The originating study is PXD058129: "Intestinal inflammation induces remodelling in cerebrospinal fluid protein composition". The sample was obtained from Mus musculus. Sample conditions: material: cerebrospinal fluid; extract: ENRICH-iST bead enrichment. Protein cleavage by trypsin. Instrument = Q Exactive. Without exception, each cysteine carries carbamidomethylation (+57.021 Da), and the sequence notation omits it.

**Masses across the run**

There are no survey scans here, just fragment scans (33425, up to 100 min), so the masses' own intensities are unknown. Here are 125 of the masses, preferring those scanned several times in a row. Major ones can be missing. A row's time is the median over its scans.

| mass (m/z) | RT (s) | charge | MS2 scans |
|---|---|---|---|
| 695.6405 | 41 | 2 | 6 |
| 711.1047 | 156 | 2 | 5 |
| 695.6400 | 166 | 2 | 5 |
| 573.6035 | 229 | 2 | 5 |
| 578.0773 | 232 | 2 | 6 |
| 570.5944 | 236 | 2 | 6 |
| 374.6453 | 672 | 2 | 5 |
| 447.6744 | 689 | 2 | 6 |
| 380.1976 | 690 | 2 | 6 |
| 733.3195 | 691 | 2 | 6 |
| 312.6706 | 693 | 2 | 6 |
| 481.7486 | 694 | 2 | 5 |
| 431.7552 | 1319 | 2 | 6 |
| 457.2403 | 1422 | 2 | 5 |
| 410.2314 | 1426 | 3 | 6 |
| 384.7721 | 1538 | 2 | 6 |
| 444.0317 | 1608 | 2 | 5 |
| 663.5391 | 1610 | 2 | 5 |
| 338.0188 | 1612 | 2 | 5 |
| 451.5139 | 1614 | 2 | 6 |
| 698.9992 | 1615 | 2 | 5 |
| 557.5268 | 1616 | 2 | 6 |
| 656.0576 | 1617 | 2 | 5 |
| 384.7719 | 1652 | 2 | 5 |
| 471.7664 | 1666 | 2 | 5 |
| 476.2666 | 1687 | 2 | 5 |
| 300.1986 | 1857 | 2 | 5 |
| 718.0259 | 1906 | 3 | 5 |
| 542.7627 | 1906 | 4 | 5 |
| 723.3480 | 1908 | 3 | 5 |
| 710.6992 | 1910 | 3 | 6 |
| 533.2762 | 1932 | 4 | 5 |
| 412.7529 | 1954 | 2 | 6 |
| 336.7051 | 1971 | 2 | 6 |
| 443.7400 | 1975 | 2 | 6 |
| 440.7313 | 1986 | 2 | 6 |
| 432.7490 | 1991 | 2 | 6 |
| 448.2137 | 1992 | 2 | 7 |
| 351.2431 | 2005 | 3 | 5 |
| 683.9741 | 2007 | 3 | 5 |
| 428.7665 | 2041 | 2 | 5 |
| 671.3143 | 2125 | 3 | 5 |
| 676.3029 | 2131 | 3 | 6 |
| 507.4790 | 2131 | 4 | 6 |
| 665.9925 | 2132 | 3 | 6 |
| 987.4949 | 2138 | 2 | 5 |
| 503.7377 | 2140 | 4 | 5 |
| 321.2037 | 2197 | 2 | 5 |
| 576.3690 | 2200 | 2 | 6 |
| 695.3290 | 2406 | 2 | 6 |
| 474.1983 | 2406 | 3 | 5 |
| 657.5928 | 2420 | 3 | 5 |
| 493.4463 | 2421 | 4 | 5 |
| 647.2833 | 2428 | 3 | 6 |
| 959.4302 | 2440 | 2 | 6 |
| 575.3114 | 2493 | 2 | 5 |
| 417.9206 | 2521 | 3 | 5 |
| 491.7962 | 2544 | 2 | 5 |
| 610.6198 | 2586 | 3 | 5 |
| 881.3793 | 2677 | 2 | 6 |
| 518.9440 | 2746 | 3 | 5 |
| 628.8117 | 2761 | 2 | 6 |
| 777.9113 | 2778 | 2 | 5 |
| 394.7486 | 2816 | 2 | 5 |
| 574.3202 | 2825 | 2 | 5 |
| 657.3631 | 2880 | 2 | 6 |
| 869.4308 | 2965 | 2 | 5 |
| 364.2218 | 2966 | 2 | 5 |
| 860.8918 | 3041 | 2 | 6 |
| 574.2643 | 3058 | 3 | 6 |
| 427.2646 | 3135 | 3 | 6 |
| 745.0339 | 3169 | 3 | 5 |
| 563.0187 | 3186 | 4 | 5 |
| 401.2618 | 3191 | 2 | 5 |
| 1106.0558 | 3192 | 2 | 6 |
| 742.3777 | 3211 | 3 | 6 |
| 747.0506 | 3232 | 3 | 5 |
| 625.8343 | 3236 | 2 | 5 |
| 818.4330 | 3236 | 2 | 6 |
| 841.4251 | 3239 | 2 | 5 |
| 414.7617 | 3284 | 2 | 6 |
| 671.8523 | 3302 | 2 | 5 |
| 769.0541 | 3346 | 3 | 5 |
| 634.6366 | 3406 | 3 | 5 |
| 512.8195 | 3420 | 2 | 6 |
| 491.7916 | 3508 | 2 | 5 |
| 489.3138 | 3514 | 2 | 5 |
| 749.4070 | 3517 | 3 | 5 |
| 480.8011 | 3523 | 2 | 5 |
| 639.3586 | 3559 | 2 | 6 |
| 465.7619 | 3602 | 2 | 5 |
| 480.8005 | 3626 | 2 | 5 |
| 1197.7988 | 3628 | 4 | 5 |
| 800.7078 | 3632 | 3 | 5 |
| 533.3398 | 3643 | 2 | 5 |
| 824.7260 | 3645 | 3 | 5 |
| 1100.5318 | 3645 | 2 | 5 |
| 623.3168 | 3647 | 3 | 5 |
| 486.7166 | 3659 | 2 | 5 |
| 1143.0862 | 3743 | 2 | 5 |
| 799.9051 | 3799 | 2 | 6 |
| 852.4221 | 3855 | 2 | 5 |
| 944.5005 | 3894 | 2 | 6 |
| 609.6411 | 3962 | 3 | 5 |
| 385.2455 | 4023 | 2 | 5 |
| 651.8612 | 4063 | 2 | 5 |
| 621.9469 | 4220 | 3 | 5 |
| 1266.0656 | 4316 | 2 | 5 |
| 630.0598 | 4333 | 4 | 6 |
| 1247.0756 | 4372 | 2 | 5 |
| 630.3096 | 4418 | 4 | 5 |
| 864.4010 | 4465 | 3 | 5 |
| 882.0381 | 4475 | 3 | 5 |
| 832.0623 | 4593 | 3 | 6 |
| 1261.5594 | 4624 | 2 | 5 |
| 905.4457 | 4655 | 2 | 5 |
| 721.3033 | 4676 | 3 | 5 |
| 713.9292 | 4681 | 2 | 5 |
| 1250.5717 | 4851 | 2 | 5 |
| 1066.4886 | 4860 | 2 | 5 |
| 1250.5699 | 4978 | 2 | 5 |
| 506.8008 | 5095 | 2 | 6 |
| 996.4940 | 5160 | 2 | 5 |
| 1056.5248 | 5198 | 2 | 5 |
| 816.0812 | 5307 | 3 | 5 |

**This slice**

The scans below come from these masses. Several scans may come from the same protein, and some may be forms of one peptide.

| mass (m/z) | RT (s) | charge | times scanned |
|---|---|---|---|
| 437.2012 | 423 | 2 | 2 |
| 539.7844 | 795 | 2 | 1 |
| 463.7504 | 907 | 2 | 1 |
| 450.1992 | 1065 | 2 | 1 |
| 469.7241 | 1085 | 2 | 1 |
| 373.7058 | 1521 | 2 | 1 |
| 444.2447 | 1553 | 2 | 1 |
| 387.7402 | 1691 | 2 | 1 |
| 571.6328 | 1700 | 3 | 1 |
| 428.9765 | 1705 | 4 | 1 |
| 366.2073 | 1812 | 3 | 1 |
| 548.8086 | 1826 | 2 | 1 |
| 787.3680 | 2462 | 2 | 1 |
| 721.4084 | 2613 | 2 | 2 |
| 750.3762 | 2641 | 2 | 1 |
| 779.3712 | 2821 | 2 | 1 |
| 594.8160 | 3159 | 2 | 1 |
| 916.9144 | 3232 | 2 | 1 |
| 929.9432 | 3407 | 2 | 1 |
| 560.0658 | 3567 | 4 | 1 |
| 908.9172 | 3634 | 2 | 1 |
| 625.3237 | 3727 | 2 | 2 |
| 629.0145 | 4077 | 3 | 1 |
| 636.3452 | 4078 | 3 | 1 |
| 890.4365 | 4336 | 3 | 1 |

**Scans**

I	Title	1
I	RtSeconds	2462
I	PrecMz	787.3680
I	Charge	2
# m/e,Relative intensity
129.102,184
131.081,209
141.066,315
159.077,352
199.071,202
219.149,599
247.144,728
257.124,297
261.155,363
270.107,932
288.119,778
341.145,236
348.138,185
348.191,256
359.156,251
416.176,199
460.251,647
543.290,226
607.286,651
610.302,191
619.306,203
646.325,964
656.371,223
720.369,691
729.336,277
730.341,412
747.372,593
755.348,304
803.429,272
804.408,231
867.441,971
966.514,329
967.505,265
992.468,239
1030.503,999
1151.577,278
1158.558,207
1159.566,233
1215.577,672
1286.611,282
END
Annotated peaks:
261.155: y2
460.251: y4
607.286: y5
720.369: y6
867.441: y7
1030.503: y8
1158.558: y9
1215.577: y10
1286.611: y11
159.077: b2
288.119: b3
359.156: b4
416.176: b5
129.102: y1-H2O
543.290: y5-CH4SO
656.371: y6-CH4SO
1151.577: y10-CH4SO
141.066: b2-H2O
270.107: b3-H2O
341.145: b4-H2O
131.081: a2
257.124: int. AGQ
1159.566: y9 iso1
Putative peptide: ASEAGQYFLM(ox)AQNK, near certain
Protein: Macrophage colony-stimulating factor 1 receptor (Csf1r, P09581)

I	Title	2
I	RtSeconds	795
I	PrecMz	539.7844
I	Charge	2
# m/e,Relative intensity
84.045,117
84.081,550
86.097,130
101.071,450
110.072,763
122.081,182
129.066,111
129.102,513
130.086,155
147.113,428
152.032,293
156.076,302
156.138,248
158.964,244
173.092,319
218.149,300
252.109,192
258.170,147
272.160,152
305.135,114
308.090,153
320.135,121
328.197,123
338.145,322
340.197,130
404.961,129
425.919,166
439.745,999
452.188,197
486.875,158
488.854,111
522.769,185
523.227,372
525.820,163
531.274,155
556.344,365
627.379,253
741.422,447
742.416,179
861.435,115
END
Annotated peaks:
147.113: y1
218.149: y2
556.344: y5
627.379: y6
741.422: y7
439.745: y8(2+)
338.145: b3
452.188: b4
523.227: b5
129.102: y1-H2O
130.086: y1-NH3
328.197: y3-H2O
320.135: b3-H2O
173.092: a2
531.274: precursor-NH3(2+)
252.109: int. HN
84.045: imm. E-H2O
84.081: imm. K-NH3
86.097: imm. L/I
101.071: imm. Q
110.072: imm. H
Putative peptide: AEHNAPLQAK, near certain
Protein: Xyloside xylosyltransferase 1 (Xxylt1, Q3U4G3)

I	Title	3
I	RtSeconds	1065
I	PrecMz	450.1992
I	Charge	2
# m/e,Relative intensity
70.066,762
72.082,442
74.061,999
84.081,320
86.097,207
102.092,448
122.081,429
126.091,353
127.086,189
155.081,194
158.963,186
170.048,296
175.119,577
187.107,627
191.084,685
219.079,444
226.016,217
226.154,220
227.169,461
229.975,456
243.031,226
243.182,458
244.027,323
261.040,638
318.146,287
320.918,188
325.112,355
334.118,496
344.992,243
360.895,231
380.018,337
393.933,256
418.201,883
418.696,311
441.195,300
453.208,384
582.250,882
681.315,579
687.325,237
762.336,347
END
Annotated peaks:
175.119: y1
453.208: y3
582.250: y4
681.315: y5
219.079: b2
318.146: b3
155.081: b2-CH4SO
191.084: a2
418.201: precursor-CH4SO(2+)
441.195: precursor-H2O(2+)
72.082: imm. V
Putative peptide: M(ox)AVEYDR, very likely
Protein: Beta-1,3-N-acetylglucosaminyltransferase lunatic fringe (Lfng, O09010)

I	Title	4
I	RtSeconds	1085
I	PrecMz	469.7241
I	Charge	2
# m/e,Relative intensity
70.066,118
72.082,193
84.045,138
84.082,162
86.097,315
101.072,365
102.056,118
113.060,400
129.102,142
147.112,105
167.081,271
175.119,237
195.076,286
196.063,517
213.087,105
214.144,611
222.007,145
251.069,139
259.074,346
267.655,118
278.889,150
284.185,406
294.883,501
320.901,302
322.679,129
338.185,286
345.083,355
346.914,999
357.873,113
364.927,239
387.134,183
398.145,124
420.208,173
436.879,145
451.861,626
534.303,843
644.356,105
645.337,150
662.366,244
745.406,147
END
Annotated peaks:
175.119: y1
338.185: y2
534.303: y4
267.655: y4(2+)
662.366: y5
645.337: y5-NH3
213.087: b2-CH4SO
259.074: b2-H2O
387.134: b3-H2O
102.056: a1
70.066: imm. P
72.082: imm. V
84.045: imm. E-H2O
101.072: imm. Q
Putative peptide: EM(ox)QPVYR, near certain
Protein: Xyloside xylosyltransferase 1 (Xxylt1, Q3U4G3)

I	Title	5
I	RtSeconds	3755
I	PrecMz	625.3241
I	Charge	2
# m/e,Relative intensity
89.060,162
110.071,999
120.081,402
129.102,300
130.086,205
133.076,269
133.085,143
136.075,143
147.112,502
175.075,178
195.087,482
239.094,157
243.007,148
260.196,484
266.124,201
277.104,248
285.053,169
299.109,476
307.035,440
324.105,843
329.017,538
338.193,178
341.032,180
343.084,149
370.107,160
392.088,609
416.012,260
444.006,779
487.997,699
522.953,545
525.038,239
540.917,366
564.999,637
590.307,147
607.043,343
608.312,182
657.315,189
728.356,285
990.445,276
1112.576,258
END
Annotated peaks:
147.112: y1
260.196: y2
1112.576: y10
195.087: b2
266.124: b3
657.315: b6
728.356: b7
990.445: b9
129.102: y1-H2O
130.086: y1-NH3
110.071: imm. H
120.081: imm. F
Putative peptide: HGAFMLAFDLK, near certain
Protein: Alpha-1-acid glycoprotein 2 (Orm2, P07361) (or a close relative)

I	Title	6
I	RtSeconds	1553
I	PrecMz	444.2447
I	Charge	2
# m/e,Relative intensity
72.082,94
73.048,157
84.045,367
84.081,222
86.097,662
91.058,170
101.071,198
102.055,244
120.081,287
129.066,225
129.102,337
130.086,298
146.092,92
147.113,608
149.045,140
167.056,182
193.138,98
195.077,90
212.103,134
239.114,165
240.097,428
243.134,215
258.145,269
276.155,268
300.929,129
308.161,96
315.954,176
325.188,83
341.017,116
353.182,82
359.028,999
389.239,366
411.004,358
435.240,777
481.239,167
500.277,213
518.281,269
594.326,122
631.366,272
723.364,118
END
Annotated peaks:
147.113: y1
276.155: y2
389.239: y3
518.281: y4
631.366: y5
129.102: y1-H2O
130.086: y1-NH3
258.145: y2-H2O
239.114: b2-H2O
240.097: b2-NH3
353.182: b3-NH3
481.239: b4-H2O
594.326: b5-H2O
723.364: b6-H2O
101.071: a1
435.240: precursor-H2O(2+)
243.134: int. LE
84.045: imm. E-H2O
84.081: imm. K-NH3
86.097: imm. L/I
102.055: imm. E
Putative peptide: QQLELEK, near certain
Protein: Alpha-1-acid glycoprotein 2 (Orm2, P07361) (or a close relative)

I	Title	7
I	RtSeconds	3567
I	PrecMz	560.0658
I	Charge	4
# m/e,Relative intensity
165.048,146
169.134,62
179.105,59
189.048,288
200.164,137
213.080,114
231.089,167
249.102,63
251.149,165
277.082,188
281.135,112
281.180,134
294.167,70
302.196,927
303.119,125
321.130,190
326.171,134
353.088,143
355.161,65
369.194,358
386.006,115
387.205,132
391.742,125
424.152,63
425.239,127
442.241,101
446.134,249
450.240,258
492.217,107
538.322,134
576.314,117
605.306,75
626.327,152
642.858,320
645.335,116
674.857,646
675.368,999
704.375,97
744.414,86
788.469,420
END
Annotated peaks:
645.335: y5
744.414: y6
626.327: y11(2+)
674.857: y12(2+)
450.240: y12(3+)
251.149: b2
576.314: b5
788.469: b7
642.858: y12-CH4SO(2+)
326.171: int. PVE
355.161: int. PGAE
425.239: int. PVEV
492.217: int. PGAEH
538.322: int. PVEVL
605.306: int. PGAEHI
Putative peptide: IHPVEVLVPGAEHIVHLM(ox)TK selected as M+2, very likely
Protein: Neural cell adhesion molecule L1-like protein (Chl1, P70232)

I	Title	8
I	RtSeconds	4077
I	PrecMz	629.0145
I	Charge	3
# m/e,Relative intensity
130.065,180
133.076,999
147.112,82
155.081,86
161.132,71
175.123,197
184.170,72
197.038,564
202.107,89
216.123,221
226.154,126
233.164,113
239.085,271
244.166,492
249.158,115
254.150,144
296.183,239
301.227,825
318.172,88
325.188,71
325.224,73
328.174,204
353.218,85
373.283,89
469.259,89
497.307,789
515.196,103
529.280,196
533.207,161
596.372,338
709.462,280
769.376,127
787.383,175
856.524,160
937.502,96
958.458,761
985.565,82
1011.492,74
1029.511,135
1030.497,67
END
Annotated peaks:
147.112: y1
244.166: y2
497.307: y5
249.158: y5(2+)
596.372: y6
709.462: y7
856.524: y8
985.565: y9
787.383: b8
1029.511: b10
226.154: y2-H2O
325.224: y3-H2O
254.150: b3-H2O
325.188: b4-H2O
769.376: b8-H2O
1011.492: b10-H2O
353.218: int. VPGV
Putative peptide: LGTAVSEEIEFIVPGVPK, very likely
Protein: Neural cell adhesion molecule L1-like protein (Chl1, P70232)

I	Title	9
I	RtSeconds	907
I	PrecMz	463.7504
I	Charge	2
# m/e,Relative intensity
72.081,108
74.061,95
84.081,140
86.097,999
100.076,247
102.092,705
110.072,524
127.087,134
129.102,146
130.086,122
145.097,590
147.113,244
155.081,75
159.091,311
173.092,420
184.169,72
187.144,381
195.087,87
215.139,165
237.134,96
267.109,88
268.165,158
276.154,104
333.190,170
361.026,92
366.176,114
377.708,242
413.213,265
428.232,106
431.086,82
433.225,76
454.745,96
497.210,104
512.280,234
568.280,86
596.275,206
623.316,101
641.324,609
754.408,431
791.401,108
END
Annotated peaks:
147.113: y1
276.154: y2
413.213: y3
512.280: y4
641.324: y5
754.408: y6
377.708: y6(2+)
428.232: y7(2+)
173.092: b2
129.102: y1-H2O
130.086: y1-NH3
623.316: y5-H2O
155.081: b2-H2O
268.165: b3-H2O
145.097: a2
454.745: precursor-H2O(2+)
187.144: int. TI-CO
215.139: int. TI
237.134: int. VH
267.109: int. HE
366.176: int. EVH
72.081: imm. V
74.061: imm. T
84.081: imm. K-NH3
86.097: imm. L/I
110.072: imm. H
Putative peptide: ATIEVHEK, near certain
Protein: Neural cell adhesion molecule L1-like protein (Chl1, P70232)

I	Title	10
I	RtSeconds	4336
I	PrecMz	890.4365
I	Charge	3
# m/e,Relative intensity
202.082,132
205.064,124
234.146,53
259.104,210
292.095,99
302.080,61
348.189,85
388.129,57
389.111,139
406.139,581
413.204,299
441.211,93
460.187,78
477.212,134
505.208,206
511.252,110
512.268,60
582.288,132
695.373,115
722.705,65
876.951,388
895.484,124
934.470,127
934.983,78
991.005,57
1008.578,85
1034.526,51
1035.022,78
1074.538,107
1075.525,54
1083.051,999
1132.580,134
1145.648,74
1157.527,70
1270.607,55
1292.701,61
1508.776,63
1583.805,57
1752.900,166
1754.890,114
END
Annotated peaks:
234.146: y2
348.189: y3
511.252: y4
582.288: y5
695.373: y6
895.484: y8
1008.578: y9
1292.701: y11
1508.776: y13
1752.900: y15
876.951: y15(2+)
934.470: y16(2+)
991.005: y17(2+)
1034.526: y18(2+)
1083.051: y19(2+)
1132.580: y20(2+)
202.082: b2
259.104: b3
406.139: b4
505.208: b5
1074.538: y19-NH3(2+)
388.129: b4-H2O
389.111: b4-NH3
441.211: b5-CH4SO
477.212: a5
205.064: int. GM(ox)
292.095: int. SGM(ox)
413.204: int. PSLD
1035.022: y18(2+) iso1
Putative peptide: NSGM(ox)VPSLDPFSEFHLTVLAYNSK, near certain
Protein: Neural cell adhesion molecule L1-like protein (Chl1, P70232)

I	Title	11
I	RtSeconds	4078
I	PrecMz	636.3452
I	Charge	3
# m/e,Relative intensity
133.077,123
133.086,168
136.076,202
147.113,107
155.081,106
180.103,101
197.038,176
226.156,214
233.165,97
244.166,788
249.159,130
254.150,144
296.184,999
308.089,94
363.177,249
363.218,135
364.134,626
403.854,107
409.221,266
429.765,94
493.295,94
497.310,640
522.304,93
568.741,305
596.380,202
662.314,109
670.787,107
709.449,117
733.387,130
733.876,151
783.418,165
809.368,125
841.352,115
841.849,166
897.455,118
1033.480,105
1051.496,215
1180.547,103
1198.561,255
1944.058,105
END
Compared with scan 8, the neutral mass is about 21.99 Da heavier. Shared peaks include that scan's y1, y2, y5, y5(2+) and y6. Moved by the same mass: scan 8's b8 to 809.368, b10 to 1051.496.
Annotated peaks:
147.113: y1
244.166: y2
497.310: y5
249.159: y5(2+)
596.380: y6
493.295: y9(2+)
733.387: y13(2+)
897.455: y17(2+)
809.368: b8
1051.496: b10
1198.561: b11
226.156: y2-H2O
254.150: b3-H2O
662.314: b7-H2O
1033.480: b10-H2O
1180.547: b11-H2O
155.081: int. PG
Putative peptide: LGTAVSEEIEFIVPGVPK with a sodium ion in place of a proton (+21.982 Da) (unlocalised), very likely
Protein: Neural cell adhesion molecule L1-like protein (Chl1, P70232)

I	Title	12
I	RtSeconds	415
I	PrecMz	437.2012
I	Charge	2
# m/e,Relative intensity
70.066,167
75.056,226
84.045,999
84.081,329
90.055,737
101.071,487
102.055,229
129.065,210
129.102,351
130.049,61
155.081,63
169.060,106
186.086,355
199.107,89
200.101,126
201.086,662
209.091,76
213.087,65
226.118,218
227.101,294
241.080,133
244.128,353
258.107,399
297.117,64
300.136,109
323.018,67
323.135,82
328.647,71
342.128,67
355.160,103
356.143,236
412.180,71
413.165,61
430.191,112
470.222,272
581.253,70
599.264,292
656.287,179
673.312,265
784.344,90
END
Annotated peaks:
90.055: y1
244.128: b2
470.222: b4
599.264: b5
300.136: b5(2+)
656.287: b6
328.647: b6(2+)
784.344: b7
200.101: y2-H2O
201.086: y2-NH3
258.107: y3-NH3
226.118: b2-H2O
227.101: b2-NH3
581.253: b5-H2O
186.086: int. GQ
213.087: int. DP
342.128: int. DPE
356.143: int. PEE
413.165: int. PEEG
70.066: imm. P
84.045: imm. E-H2O
84.081: imm. K-NH3
101.071: imm. Q
102.055: imm. E
Putative peptide: KDPEEGQA, near certain
Protein: Alpha-1-acid glycoprotein 2 (Orm2, P07361) (or a close relative)

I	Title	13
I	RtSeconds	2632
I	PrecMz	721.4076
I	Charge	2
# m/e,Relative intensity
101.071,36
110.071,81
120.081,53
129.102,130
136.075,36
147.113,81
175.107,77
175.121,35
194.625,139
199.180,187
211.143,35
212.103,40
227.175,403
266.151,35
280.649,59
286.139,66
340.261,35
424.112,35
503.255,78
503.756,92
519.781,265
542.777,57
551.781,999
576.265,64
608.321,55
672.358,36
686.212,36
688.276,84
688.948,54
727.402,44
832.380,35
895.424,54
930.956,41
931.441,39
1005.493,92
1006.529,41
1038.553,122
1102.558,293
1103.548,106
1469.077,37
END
Annotated peaks:
147.113: y1
1005.493: y10
503.255: y10(2+)
1102.558: y11
551.781: y11(2+)
608.321: y12(2+)
227.175: b2
340.261: b3
129.102: y1-H2O
1038.553: y11-CH4SO
519.781: y11-CH4SO(2+)
542.777: y11-H2O(2+)
1006.529: b10-H2O
199.180: a2
211.143: int. LP
266.151: int. PPA
101.071: imm. Q
503.756: y10(2+) iso1
Putative peptide: LLLPPAQM(ox)GSLSAK, likely
Protein: Neural cell adhesion molecule L1-like protein (Chl1, P70232), if the peptide is right

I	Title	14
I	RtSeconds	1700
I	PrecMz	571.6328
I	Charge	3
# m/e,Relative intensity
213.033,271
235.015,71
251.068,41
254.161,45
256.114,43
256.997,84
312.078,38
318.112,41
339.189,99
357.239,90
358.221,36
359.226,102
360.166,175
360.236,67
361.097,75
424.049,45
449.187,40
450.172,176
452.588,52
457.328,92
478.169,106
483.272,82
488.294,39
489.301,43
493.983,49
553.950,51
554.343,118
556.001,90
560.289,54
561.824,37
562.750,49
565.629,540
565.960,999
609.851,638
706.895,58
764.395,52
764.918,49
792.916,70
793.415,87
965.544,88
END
Annotated peaks:
965.544: y9
483.272: y9(2+)
609.851: y11(2+)
706.895: y13(2+)
764.395: y14(2+)
792.916: y15(2+)
254.161: y2-H2O
478.169: b5-NH3
565.629: precursor-H2O(3+)
565.960: precursor-NH3(3+)
793.415: y15(2+) iso1
Putative peptide: QGDGHPRPPAEVLSPR, very likely
Protein: Beta-1,3-N-acetylglucosaminyltransferase lunatic fringe (Lfng, O09010)

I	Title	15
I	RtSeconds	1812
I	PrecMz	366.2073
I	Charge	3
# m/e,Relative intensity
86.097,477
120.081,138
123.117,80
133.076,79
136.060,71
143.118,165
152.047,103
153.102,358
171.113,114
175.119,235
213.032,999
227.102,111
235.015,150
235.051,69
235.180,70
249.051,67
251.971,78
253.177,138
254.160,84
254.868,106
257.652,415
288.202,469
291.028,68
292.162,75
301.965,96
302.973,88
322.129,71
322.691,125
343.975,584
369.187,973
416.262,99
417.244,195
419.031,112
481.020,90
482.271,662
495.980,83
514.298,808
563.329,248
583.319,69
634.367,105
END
Annotated peaks:
175.119: y1
288.202: y2
417.244: y3
514.298: y4
257.652: y4(2+)
254.160: b2
369.187: b3
482.271: b4
583.319: b5
292.162: b5(2+)
227.102: int. PE
86.097: imm. L/I
Putative peptide: RPDITPELR, near certain
Protein: Alpha-1-acid glycoprotein 2 (Orm2, P07361) (or a close relative)

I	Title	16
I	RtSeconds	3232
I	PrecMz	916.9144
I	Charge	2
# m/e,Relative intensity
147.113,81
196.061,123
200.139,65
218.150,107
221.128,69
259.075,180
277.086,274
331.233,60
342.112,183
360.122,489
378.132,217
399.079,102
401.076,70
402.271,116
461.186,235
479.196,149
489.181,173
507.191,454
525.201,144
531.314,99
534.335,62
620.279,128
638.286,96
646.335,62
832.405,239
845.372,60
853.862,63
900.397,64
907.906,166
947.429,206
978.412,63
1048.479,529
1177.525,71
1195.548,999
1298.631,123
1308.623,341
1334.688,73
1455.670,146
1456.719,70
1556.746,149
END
Annotated peaks:
147.113: y1
218.150: y2
331.233: y3
402.271: y4
531.314: y5
646.335: y6
832.405: y8
947.429: y9
1048.479: y10
1195.548: y11
1308.623: y12
1556.746: y14
277.086: b2
378.132: b3
525.201: b4
638.286: b5
200.139: y2-H2O
1177.525: y11-H2O
259.075: b2-H2O
360.122: b3-H2O
507.191: b4-H2O
620.279: b5-H2O
907.906: precursor-H2O(2+)
Putative peptide: EM(ox)TFIFTDGEDEALAK, near certain
Protein: Beta-1,3-N-acetylglucosaminyltransferase lunatic fringe (Lfng, O09010)

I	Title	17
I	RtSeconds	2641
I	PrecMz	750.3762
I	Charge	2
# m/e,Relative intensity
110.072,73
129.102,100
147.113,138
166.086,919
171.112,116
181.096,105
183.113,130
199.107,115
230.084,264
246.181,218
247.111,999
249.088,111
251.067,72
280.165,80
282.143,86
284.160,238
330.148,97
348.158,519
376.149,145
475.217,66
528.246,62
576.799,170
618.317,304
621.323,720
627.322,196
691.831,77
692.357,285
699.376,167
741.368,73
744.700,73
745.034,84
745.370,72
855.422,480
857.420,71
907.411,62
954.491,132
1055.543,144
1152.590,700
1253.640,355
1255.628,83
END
Annotated peaks:
147.113: y1
246.181: y2
621.323: y5
692.357: y6
855.422: y7
954.491: y8
1055.543: y9
1152.590: y10
576.799: y10(2+)
1253.640: y11
627.322: y11(2+)
247.111: b2
348.158: b3
129.102: y1-H2O
618.317: y11-H2O(2+)
691.831: y12-H2O(2+)
183.113: b2-CH4SO
284.160: b3-CH4SO
330.148: b3-H2O
528.246: b5-H2O
741.368: precursor-H2O(2+)
171.112: int. TP-CO
181.096: int. TP-H2O
199.107: int. TP
249.088: int. M(ox)T
376.149: int. PYD
475.217: int. PYDV
Putative peptide: VM(ox)TPTVYAPYDVK, near certain
Protein: Neural cell adhesion molecule L1-like protein (Chl1, P70232)

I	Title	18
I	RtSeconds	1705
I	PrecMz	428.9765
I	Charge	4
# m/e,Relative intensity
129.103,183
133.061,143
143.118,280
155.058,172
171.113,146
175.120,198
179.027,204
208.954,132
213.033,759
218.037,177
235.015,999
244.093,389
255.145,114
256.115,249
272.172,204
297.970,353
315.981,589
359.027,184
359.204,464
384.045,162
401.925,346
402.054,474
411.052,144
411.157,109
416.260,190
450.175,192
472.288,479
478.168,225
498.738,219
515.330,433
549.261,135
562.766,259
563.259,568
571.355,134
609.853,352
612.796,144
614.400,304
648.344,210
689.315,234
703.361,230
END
Annotated peaks:
175.120: y1
272.172: y2
359.204: y3
472.288: y4
571.355: y5
609.853: y11(2+)
255.145: y2-NH3
478.168: b5-NH3
498.738: b10-NH3(2+)
562.766: b11-H2O(2+)
563.259: b11-NH3(2+)
612.796: b12-NH3(2+)
648.344: int. PRPPAE
Putative peptide: QGDGHPRPPAEVLSPR, very likely
Protein: Beta-1,3-N-acetylglucosaminyltransferase lunatic fringe (Lfng, O09010)

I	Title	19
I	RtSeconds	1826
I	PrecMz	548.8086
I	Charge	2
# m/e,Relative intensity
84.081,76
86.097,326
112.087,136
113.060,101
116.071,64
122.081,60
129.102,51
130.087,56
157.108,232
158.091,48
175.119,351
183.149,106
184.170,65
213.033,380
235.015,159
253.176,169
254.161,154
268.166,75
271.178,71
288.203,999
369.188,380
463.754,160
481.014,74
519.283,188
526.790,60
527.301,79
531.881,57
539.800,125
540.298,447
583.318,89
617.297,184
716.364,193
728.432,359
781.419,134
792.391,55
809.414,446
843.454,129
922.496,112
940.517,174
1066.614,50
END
Same neutral mass as scan 15, in a different charge state and at about the same time. Shared peaks include scan 15's b2, b3, b5, y1 and y2.
Annotated peaks:
175.119: y1
288.203: y2
728.432: y6
843.454: y7
940.517: y8
254.161: b2
369.188: b3
583.318: b5
809.414: b7
922.496: b8
157.108: y1-H2O
158.091: y1-NH3
271.178: y2-NH3
792.391: b7-NH3
781.419: a7
539.800: precursor-H2O(2+)
540.298: precursor-NH3(2+)
86.097: imm. L/I
112.087: imm. R-NH3
Putative peptide: RPDITPELR, near certain
Protein: Alpha-1-acid glycoprotein 2 (Orm2, P07361) (or a close relative)

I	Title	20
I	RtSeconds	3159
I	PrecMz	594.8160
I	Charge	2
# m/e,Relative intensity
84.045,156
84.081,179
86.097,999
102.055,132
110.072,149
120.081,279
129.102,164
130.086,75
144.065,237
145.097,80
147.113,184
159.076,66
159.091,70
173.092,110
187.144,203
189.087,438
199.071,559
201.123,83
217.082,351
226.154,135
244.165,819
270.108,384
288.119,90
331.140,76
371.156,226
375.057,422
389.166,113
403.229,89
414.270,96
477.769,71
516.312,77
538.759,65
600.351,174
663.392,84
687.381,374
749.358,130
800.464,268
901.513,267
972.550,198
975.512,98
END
Annotated peaks:
147.113: y1
244.165: y2
414.270: y4
600.351: y5
687.381: y6
800.464: y7
901.513: y8
972.550: y9
217.082: b2
288.119: b3
389.166: b4
129.102: y1-H2O
130.086: y1-NH3
226.154: y2-H2O
477.769: y9-H2O(2+)
199.071: b2-H2O
270.108: b3-H2O
371.156: b4-H2O
189.087: a2
145.097: int. TA-CO
173.092: int. TA
201.123: int. LS
331.140: int. SWG
84.081: imm. K-NH3
86.097: imm. L/I
159.091: imm. W
Putative peptide: DTATLSWGLPK, near certain
Protein: Neural cell adhesion molecule L1-like protein (Chl1, P70232)

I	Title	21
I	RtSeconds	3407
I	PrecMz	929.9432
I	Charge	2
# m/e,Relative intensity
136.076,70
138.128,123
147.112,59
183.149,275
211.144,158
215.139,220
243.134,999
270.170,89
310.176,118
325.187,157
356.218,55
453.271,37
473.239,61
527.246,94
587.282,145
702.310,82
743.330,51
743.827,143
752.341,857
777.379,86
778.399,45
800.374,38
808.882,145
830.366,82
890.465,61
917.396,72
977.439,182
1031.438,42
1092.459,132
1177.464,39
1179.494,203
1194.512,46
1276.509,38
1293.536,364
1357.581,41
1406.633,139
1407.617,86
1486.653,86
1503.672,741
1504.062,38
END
Annotated peaks:
147.112: y1
310.176: y2
473.239: y3
587.282: y4
702.310: y5
830.366: y6
977.439: y7
1092.459: y8
1179.494: y9
1293.536: y10
1406.633: y11
1503.672: y12
752.341: y12(2+)
808.882: y13(2+)
243.134: b2
356.218: b3
453.271: b4
1276.509: y10-NH3
1486.653: y12-NH3
743.330: y12-H2O(2+)
743.827: y12-NH3(2+)
800.374: y13-NH3(2+)
215.139: a2
183.149: int. IP-CO
211.144: int. IP
325.187: int. PLN
527.246: int. PLNSD
136.076: imm. Y
Putative peptide: LEIPLNSDFQDNYYK, near certain
Protein: Macrophage colony-stimulating factor 1 receptor (Csf1r, P09581)

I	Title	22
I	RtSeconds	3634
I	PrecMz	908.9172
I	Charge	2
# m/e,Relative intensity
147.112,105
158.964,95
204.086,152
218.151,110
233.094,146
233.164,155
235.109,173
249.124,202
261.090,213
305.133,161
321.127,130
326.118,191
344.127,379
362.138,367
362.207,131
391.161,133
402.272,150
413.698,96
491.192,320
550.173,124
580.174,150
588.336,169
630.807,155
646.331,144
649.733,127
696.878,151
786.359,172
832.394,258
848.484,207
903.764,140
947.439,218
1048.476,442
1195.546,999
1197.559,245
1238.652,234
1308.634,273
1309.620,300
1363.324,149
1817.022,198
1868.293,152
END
Against scan 16, the neutral mass is about 15.99 Da lighter. Shared peaks include that scan's y2, y4, y6, y8, y9, y10, y11 and y12. Shifted by that mass: that scan's b2 to 261.090, b3 to 362.138.
Annotated peaks:
147.112: y1
218.151: y2
402.272: y4
646.331: y6
832.394: y8
947.439: y9
1048.476: y10
1195.546: y11
1308.634: y12
261.090: b2
362.138: b3
344.127: b3-H2O
491.192: b4-H2O
233.094: a2
249.124: int. TF
362.207: int. TFI
Putative peptide: EMTFIFTDGEDEALAK, near certain
Protein: Beta-1,3-N-acetylglucosaminyltransferase lunatic fringe (Lfng, O09010)

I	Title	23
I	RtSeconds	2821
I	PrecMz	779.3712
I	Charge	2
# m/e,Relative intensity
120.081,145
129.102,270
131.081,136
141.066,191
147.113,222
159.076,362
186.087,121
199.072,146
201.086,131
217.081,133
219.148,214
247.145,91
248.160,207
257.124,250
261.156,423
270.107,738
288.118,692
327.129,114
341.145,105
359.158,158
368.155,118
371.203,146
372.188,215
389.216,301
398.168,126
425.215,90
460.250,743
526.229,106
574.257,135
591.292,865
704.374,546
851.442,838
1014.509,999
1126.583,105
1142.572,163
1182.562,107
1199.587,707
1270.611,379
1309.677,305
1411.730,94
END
Against scan 1, the neutral mass is about 15.99 Da lighter. Shared peaks include scan 1's b2, b3, b4, y2 and y4. Shifted by that mass: that scan's y5 to 591.292, y6 to 704.374, y7 to 851.442, y8 to 1014.509, y9 to 1142.572.
Annotated peaks:
147.113: y1
261.156: y2
389.216: y3
460.250: y4
591.292: y5
704.374: y6
851.442: y7
1014.509: y8
1142.572: y9
1199.587: y10
1270.611: y11
159.076: b2
288.118: b3
359.158: b4
129.102: y1-H2O
371.203: y3-H2O
372.188: y3-NH3
574.257: y5-NH3
1182.562: y10-NH3
141.066: b2-H2O
270.107: b3-H2O
341.145: b4-H2O
398.168: b5-H2O
526.229: b6-H2O
131.081: a2
186.087: int. GQ
199.072: int. SE-H2O
201.086: int. EA
217.081: int. SE
257.124: int. AGQ
120.081: imm. F
Putative peptide: ASEAGQYFLMAQNK, near certain
Protein: Macrophage colony-stimulating factor 1 receptor (Csf1r, P09581)

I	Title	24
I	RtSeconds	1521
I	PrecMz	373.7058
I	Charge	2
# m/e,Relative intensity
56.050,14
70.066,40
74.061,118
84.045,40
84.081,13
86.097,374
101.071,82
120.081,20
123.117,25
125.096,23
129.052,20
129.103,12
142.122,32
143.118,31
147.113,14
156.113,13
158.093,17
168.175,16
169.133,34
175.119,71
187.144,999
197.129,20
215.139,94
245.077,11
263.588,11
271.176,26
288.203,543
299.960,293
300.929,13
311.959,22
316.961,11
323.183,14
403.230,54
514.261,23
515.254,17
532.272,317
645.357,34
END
Annotated peaks: nothing assigned
Putative peptide: no reliable match

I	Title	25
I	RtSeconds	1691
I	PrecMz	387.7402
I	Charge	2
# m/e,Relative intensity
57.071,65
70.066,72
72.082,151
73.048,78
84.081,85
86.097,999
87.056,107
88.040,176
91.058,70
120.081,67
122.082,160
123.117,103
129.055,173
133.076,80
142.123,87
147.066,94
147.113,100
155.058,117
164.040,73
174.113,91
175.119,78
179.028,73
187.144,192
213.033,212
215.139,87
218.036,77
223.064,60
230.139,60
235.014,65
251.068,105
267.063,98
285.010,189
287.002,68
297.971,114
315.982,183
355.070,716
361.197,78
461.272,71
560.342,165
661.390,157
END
Annotated peaks:
147.113: y1
461.272: y4
560.342: y5
661.390: y6
215.139: b2
187.144: a2
72.082: imm. V
84.081: imm. K-NH3
86.097: imm. L/I
87.056: imm. N
Putative peptide: LTVNSLK, very likely
Protein: a variant or close relative of Neural cell adhesion molecule L1-like protein (Chl1, P70232)

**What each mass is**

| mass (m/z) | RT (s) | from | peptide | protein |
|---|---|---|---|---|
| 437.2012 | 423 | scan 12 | KDPEEGQA | Orm2 (or a close relative) |
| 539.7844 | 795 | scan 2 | AEHNAPLQAK | Xxylt1 |
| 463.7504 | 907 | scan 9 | ATIEVHEK | Chl1 |
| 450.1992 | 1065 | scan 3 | M(ox)AVEYDR | Lfng |
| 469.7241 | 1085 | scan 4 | EM(ox)QPVYR | Xxylt1 |
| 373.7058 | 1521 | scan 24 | not assigned | - |
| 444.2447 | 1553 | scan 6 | QQLELEK | Orm2 (or a close relative) |
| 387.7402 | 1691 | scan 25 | LTVNSLK | a variant or close relative of Chl1 |
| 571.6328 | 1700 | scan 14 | QGDGHPRPPAEVLSPR | Lfng |
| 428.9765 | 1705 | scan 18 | QGDGHPRPPAEVLSPR | Lfng |
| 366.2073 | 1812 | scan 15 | RPDITPELR | Orm2 (or a close relative) |
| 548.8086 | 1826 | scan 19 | RPDITPELR | Orm2 (or a close relative) |
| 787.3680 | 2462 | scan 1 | ASEAGQYFLM(ox)AQNK | Csf1r |
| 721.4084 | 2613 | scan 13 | LLLPPAQM(ox)GSLSAK (uncertain) | Chl1, if the peptide is right |
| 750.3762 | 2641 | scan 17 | VM(ox)TPTVYAPYDVK | Chl1 |
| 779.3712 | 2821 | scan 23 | ASEAGQYFLMAQNK | Csf1r |
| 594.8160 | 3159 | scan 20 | DTATLSWGLPK | Chl1 |
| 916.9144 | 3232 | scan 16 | EM(ox)TFIFTDGEDEALAK | Lfng |
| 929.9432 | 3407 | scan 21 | LEIPLNSDFQDNYYK | Csf1r |
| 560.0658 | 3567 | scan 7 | IHPVEVLVPGAEHIVHLM(ox)TK selected as M+2 | Chl1 |
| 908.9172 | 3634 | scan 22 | EMTFIFTDGEDEALAK | Lfng |
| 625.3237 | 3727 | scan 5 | HGAFMLAFDLK | Orm2 (or a close relative) |
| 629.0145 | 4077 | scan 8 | LGTAVSEEIEFIVPGVPK | Chl1 |
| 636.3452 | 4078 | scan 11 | LGTAVSEEIEFIVPGVPK plus a sodium ion in place of a proton (+21.982 Da), site not determined | Chl1 |
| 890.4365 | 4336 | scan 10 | NSGM(ox)VPSLDPFSEFHLTVLAYNSK | Chl1 |

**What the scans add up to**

- Scans 1, 21 and 23: 2 peptides of Macrophage colony-stimulating factor 1 receptor (Csf1r, P09581). These scans cover residues 244-258 and 371-384 of its 977 residues.
- Scans 2 and 4: 2 peptides of Xyloside xylosyltransferase 1 (Xxylt1, Q3U4G3). These scans cover residues 107-116 and 255-261 of its 392 residues.
- Scans 3, 14, 16, 18 and 22: 3 peptides of Beta-1,3-N-acetylglucosaminyltransferase lunatic fringe (Lfng, O09010). These scans cover residues 97-112, 142-157 and 180-186 of its 378 residues.
- Scans 5, 6, 12, 15 and 19: 4 peptides of Alpha-1-acid glycoprotein 2 (Orm2, P07361). These scans cover residues 126-136, 149-157, 190-196 and 200-207 of its 207 residues. Each could also come from a close relative.
- Scans 7, 8, 9, 10, 11, 17, 20 and 25: 7 peptides of Neural cell adhesion molecule L1-like protein (Chl1, P70232) or of its close relatives. Scan 13 may belong here too.